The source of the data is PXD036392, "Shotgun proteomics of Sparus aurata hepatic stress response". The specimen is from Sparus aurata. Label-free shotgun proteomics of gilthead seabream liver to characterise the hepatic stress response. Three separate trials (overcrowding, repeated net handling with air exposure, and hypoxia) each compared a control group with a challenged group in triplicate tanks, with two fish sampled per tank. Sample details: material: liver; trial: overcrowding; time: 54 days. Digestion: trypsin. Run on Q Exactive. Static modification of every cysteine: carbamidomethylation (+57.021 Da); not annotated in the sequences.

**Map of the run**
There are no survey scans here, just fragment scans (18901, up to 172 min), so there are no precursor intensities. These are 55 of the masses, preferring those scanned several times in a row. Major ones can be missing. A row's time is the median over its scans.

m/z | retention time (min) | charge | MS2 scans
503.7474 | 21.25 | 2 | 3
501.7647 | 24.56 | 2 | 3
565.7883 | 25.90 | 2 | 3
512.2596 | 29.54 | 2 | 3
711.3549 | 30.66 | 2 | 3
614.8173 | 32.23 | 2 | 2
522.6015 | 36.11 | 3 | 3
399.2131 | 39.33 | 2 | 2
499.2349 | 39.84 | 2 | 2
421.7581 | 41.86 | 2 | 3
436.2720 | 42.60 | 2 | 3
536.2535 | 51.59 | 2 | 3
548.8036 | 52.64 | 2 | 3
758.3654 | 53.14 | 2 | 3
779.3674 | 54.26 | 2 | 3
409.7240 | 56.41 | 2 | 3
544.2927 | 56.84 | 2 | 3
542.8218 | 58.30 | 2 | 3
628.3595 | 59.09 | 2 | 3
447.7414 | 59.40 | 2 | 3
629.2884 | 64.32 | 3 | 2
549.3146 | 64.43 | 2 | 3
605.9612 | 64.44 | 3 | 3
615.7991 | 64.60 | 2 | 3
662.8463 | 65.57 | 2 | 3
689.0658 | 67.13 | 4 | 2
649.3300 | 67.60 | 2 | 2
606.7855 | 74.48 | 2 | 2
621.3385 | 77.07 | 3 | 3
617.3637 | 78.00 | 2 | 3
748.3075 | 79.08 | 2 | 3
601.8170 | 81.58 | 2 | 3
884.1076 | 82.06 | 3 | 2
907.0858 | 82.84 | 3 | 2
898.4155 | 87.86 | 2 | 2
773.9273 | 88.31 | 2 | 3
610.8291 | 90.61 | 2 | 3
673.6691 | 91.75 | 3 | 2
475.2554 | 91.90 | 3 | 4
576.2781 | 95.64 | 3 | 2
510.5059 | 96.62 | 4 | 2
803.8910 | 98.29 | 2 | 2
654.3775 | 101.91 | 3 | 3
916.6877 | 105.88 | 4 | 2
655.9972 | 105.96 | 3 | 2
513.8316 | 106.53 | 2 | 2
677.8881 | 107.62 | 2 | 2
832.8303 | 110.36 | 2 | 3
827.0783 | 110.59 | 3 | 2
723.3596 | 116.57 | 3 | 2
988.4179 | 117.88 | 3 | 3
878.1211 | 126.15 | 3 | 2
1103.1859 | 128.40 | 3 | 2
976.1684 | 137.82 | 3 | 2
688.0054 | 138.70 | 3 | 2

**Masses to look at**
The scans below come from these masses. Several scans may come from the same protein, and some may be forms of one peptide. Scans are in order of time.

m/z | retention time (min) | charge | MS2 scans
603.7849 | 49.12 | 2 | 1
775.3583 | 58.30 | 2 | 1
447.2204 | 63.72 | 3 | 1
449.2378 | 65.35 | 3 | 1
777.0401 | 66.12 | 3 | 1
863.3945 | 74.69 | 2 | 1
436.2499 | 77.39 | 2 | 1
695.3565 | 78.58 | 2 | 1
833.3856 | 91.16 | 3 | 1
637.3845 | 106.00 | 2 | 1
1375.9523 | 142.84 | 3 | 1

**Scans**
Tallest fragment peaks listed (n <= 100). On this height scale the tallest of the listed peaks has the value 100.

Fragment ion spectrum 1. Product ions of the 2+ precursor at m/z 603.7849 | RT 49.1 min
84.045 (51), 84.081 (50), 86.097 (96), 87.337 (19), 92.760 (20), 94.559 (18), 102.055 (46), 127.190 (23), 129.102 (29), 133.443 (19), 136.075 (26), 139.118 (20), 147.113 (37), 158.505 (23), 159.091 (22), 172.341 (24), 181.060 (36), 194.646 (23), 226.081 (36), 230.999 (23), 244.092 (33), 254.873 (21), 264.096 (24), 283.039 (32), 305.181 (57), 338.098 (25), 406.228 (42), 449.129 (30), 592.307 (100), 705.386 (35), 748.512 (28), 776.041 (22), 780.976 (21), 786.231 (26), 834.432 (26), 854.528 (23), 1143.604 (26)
Labelled peaks: 147.113 [y1], 305.181 [y3], 406.228 [y4], 592.307 [y5], 705.386 [y6], 834.432 [y7], 244.092 [b2], 129.102 [y1-H2O], 226.081 [b2-H2O], 102.055 [a1], 84.045 [immonium E-H2O], 84.081 [immonium K-NH3], 86.097 [immonium L/I], 159.091 [immonium W]
First choice: ENEEIWTSAK
Chance of being right: 99%
Close rivals: n/a
From: Lectin-like (LOC115570441, A0A671XZN5)

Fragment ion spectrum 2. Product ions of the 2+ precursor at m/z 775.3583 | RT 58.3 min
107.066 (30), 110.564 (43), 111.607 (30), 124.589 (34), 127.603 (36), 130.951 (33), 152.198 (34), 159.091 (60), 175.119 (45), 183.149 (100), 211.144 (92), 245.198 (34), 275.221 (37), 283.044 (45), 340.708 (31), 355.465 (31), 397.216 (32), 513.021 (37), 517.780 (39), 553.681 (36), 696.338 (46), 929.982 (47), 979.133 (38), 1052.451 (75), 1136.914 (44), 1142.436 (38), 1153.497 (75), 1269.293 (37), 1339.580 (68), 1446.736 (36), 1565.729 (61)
Labelled peaks: 175.119 [y1], 1052.451 [y10], 1153.497 [y11], 1339.580 [y12], 211.144 [b2], 696.338 [b6-H2O], 183.149 [a2], 159.091 [immonium W]
First choice: PLWTSETEGSDATR
Chance of being right: 85%
Close rivals: something else (15%)
From: Lectin-like (LOC115570441, A0A671XZN5)

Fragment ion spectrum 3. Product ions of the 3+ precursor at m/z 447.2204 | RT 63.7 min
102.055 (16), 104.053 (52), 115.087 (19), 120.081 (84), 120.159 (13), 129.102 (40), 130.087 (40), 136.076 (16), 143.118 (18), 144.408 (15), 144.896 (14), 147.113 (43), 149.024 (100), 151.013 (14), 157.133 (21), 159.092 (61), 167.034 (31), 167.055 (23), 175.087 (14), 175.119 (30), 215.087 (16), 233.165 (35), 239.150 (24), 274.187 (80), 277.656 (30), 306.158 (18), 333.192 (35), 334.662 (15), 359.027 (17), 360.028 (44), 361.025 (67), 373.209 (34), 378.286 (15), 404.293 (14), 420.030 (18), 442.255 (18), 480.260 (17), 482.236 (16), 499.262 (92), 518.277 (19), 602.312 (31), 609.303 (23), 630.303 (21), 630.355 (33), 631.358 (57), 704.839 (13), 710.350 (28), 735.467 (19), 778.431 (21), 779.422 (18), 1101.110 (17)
Labelled peaks: 147.113 [y1], 333.192 [y2], 480.260 [y3], 609.303 [y4], 710.350 [y5], 499.262 [b4], 630.303 [b5], 129.102 [y1-H2O], 130.087 [y1-NH3], 239.150 [b2-NH3], 120.081 [b2-NH3++], 482.236 [b4-NH3], 602.312 [a5], 102.055 [immonium E], 104.053 [immonium M], 159.092 [immonium W]
First choice: VRENMTEFWK
Chance of being right: 99%
Close rivals: n/a
From: phosphoethanolamine N-methyltransferase (pmt, A0A671VYI3)

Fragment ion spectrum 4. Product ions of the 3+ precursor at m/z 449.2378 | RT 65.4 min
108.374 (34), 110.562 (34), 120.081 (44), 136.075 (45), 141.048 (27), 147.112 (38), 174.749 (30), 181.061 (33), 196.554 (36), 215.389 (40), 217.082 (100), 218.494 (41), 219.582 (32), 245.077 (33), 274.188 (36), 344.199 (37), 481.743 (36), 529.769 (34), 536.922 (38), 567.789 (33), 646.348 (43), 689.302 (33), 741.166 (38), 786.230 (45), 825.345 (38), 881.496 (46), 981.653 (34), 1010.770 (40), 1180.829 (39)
Labelled peaks: nothing assigned
First choice: no reliable match

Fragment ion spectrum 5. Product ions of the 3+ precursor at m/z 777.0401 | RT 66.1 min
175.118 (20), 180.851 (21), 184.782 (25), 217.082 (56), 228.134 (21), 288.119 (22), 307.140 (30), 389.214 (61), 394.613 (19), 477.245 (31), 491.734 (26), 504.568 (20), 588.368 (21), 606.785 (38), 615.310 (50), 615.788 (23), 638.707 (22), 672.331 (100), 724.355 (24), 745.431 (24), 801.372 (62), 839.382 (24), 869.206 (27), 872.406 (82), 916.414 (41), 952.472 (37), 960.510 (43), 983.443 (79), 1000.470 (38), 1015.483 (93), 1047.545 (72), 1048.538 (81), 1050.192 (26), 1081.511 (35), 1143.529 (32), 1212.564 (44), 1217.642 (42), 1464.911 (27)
Labelled peaks: 389.214 [y4], 615.310 [y6], 672.331 [y7], 801.372 [y8], 872.406 [y9], 1000.470 [y10], 217.082 [b2], 288.119 [b3], 916.414 [b8], 1015.483 [b9], 615.788 [b11++], 983.443 [y10-NH3], 491.734 [y10-H2O++], 1212.564 [b11-H2O], 606.785 [b11-H2O++], 228.134 [int VQ]
First choice: TDAQYSHLVQSVQAEGPEGGQK
Chance of being right: 99%
Close rivals: n/a
From: phosphoethanolamine N-methyltransferase (pmt, A0A671VYI3)

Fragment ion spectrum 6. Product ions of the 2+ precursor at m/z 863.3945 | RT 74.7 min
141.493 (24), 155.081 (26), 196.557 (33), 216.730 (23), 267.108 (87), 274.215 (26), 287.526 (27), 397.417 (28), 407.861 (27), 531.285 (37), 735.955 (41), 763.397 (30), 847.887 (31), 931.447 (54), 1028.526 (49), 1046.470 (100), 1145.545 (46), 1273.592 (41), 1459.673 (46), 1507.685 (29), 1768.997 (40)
Labelled peaks: 531.285 [y4], 931.447 [y8], 1046.470 [y9], 1145.545 [y10], 1273.592 [y11], 1459.673 [y12], 267.108 [b2]
First choice: HEWQVN(deam)GLDDIQDR
Chance of being right: 90%
Close rivals: n/a
From: Cofilin 2 (muscle) (CFL2, A0A671YIH5)

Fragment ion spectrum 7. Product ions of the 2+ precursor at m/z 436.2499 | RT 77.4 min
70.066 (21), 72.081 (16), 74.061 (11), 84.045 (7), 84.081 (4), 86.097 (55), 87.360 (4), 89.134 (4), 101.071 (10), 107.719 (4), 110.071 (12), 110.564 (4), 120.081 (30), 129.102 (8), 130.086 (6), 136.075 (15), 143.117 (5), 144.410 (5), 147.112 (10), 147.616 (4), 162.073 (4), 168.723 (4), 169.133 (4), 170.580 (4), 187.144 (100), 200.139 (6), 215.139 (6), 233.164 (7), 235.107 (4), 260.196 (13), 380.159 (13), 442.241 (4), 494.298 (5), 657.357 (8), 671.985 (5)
Labelled peaks: 147.112 [y1], 260.196 [y2], 494.298 [y4], 657.357 [y5], 215.139 [b2], 129.102 [y1-H2O], 130.086 [y1-NH3], 74.061 [a1], 187.144 [a2], 235.107 [int SF], 84.081 [immonium K-NH3], 86.097 [immonium L/I], 120.081 [immonium F], 136.075 [immonium Y]
First choice: TLYSFIK
Chance of being right: 90%
Close rivals: n/a
From: Annexin (ANXA4, A0A671WJ10)

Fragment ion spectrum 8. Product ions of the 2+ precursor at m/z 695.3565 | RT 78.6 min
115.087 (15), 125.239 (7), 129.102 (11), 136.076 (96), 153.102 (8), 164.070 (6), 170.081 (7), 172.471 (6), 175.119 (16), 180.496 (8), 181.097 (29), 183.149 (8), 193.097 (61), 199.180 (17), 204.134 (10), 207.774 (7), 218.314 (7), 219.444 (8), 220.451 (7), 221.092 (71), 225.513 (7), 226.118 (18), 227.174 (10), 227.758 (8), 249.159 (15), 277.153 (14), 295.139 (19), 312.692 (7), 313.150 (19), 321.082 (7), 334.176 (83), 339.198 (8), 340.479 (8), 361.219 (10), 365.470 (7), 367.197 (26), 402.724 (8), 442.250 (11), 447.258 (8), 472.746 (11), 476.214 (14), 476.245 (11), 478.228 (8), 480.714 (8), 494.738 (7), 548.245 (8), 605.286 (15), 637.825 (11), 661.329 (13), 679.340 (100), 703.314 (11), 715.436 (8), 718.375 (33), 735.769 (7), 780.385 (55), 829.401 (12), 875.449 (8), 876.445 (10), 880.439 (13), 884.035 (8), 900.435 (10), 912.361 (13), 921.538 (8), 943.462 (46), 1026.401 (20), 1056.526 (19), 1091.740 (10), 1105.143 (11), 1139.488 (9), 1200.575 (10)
Labelled peaks: 204.134 [y2], 367.197 [y3], 679.340 [y6], 780.385 [y7], 1056.526 [y9], 221.092 [b2], 334.176 [b3], 447.258 [b4], 129.102 [y1-H2O], 478.228 [y4-NH3], 661.329 [y6-H2O], 193.097 [a2], 199.180 [int IL-CO], 227.174 [int IL], 249.159 [int YI-CO], 277.153 [int YI], 295.139 [int PSQ-H2O], 313.150 [int PSQ], 476.214 [int PSQY], 136.076 [immonium Y]
First choice: GYILYTPSQYGK
Chance of being right: 99%
Close rivals: n/a
From: phosphoethanolamine N-methyltransferase (pmt, A0A671VYI3)
Apparently also in the isolation window: YCGYRPDNIPQLEDVSR, charge 3, m/z 694.66; its peaks: 175.119 [y1], 361.219 [y3], 476.245 [y4], 605.286 [y5], 718.375 [y6], 912.361 [b7], 1026.401 [b8], 1139.488 [b9]

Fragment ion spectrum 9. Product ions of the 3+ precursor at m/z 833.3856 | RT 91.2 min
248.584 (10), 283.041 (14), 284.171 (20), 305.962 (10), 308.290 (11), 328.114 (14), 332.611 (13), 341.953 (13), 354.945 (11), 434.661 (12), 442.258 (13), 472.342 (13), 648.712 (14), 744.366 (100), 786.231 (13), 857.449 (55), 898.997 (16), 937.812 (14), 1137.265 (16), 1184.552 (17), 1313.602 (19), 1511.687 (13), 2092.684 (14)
Labelled peaks: 284.171 [y2], 744.366 [b6], 857.449 [b7], 1184.552 [b10], 1313.602 [b11], 328.114 [int PDD]
First choice: RFPVEDIPDDEQECANWLHK
Chance of being right: 90%
Close rivals: n/a
From: 1-acylglycerol-3-phosphate O-acyltransferase 3 (AGPAT3, A0A671XDA4)

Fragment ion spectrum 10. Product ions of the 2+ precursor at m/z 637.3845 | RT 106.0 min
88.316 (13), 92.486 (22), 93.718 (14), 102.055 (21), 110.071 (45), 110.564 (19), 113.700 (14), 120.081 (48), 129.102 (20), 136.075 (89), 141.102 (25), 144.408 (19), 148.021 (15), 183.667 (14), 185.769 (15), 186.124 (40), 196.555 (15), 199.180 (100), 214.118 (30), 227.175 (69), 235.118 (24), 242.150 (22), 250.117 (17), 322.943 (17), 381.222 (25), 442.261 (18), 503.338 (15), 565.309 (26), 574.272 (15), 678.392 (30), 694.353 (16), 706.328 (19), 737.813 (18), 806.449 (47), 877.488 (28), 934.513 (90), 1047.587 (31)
Labelled peaks: 565.309 [y5], 678.392 [y6], 806.449 [y8], 877.488 [y9], 934.513 [y10], 1047.587 [y11], 227.175 [b2], 199.180 [a2], 242.150 [int IGA], 136.075 [immonium Y]
First choice: LLIGAGALAYGVR
Chance of being right: 99%
Close rivals: n/a
From: Prohibitin (PHB2, A0A671UQP8)

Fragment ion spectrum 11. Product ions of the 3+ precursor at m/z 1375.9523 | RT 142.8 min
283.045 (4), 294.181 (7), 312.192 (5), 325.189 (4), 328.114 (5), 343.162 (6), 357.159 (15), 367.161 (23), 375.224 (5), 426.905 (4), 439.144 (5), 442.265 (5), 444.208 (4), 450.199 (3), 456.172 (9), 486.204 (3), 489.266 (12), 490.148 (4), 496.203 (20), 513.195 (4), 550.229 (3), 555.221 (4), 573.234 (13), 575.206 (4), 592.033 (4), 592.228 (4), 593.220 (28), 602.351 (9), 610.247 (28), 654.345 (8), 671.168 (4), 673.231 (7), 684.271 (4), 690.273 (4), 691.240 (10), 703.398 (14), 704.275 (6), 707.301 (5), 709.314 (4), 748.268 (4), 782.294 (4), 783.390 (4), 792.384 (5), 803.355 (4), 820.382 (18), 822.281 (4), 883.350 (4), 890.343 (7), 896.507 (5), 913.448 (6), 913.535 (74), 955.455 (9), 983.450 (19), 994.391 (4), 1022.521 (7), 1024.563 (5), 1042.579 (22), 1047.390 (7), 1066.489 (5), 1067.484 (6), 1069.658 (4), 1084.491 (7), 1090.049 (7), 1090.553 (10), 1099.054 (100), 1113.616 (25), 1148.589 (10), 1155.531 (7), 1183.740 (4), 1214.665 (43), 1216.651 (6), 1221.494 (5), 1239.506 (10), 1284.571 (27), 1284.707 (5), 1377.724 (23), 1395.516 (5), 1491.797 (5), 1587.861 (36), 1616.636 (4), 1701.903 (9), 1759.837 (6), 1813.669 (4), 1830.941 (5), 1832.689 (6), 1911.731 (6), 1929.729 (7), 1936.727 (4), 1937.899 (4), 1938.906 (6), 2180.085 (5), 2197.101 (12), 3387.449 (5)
Labelled peaks: 375.224 [y3], 489.266 [y4], 602.351 [y5], 703.398 [y6], 913.535 [y8], 1042.579 [y9], 1113.616 [y10], 1214.665 [y11], 1377.724 [y12], 1587.861 [y14], 1701.903 [y15], 1830.941 [y16], 2197.101 [y20], 1099.054 [y20++], 1148.589 [y21++], 691.240 [b6], 1047.390 [b9], 1929.729 [b17], 896.507 [y8-NH3], 1024.563 [y9-H2O], 2180.085 [y20-NH3], 1090.049 [y20-H2O++], 673.231 [b6-H2O], 1911.731 [b17-H2O], 294.181 [int PLT-H2O], 312.192 [int PLT], 325.189 [int NPL], 343.162 [int LND], 357.159 [int PMQ], 367.161 [int PGPD], 442.265 [int LTLN], 444.208 [int TLND], 456.172 [int PDEN], 486.204 [int EPMQ], 496.203 [int PGPDE], 573.234 [int PMQTD], 610.247 [int PGPDEN], 654.345 [int PLTLND], 704.275 [int PMQTDM], 1090.553 [y20-H2O++ iso1]
First choice: ESSEEEPMQTDMGESYVPGPDENPLYTAEPLTLNDLK
Chance of being right: 90%
Close rivals: n/a
From: protein O-GlcNAcase (ogal, A0A671TJV9)

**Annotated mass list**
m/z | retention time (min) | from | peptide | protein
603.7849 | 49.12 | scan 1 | ENEEIWTSAK | Lectin-like (A0A671XZN5)
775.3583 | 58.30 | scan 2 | PLWTSETEGSDATR | Lectin-like (A0A671XZN5)
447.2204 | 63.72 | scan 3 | VRENMTEFWK | pmt
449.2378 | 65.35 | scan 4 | no label | -
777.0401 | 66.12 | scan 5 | TDAQYSHLVQSVQAEGPEGGQK | pmt
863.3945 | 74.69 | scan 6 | HEWQVN(deam)GLDDIQDR | CFL2
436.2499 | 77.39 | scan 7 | TLYSFIK | ANXA4
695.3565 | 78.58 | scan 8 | GYILYTPSQYGK | pmt
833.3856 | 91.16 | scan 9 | RFPVEDIPDDEQECANWLHK | AGPAT3
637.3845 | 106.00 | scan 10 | LLIGAGALAYGVR | PHB2
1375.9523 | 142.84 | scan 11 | ESSEEEPMQTDMGESYVPGPDENPLYTAEPLTLNDLK | ogal

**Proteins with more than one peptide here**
- Scans 1 and 2: 2 peptides of Lectin-like (LOC115570441, A0A671XZN5). These scans cover residues 42-55 and 102-111 of its 116 residues.
- Scans 3, 5 and 8: 3 peptides of phosphoethanolamine N-methyltransferase (pmt, A0A671VYI3). These scans cover residues 4-13, 172-193 and 406-417 of its 492 residues.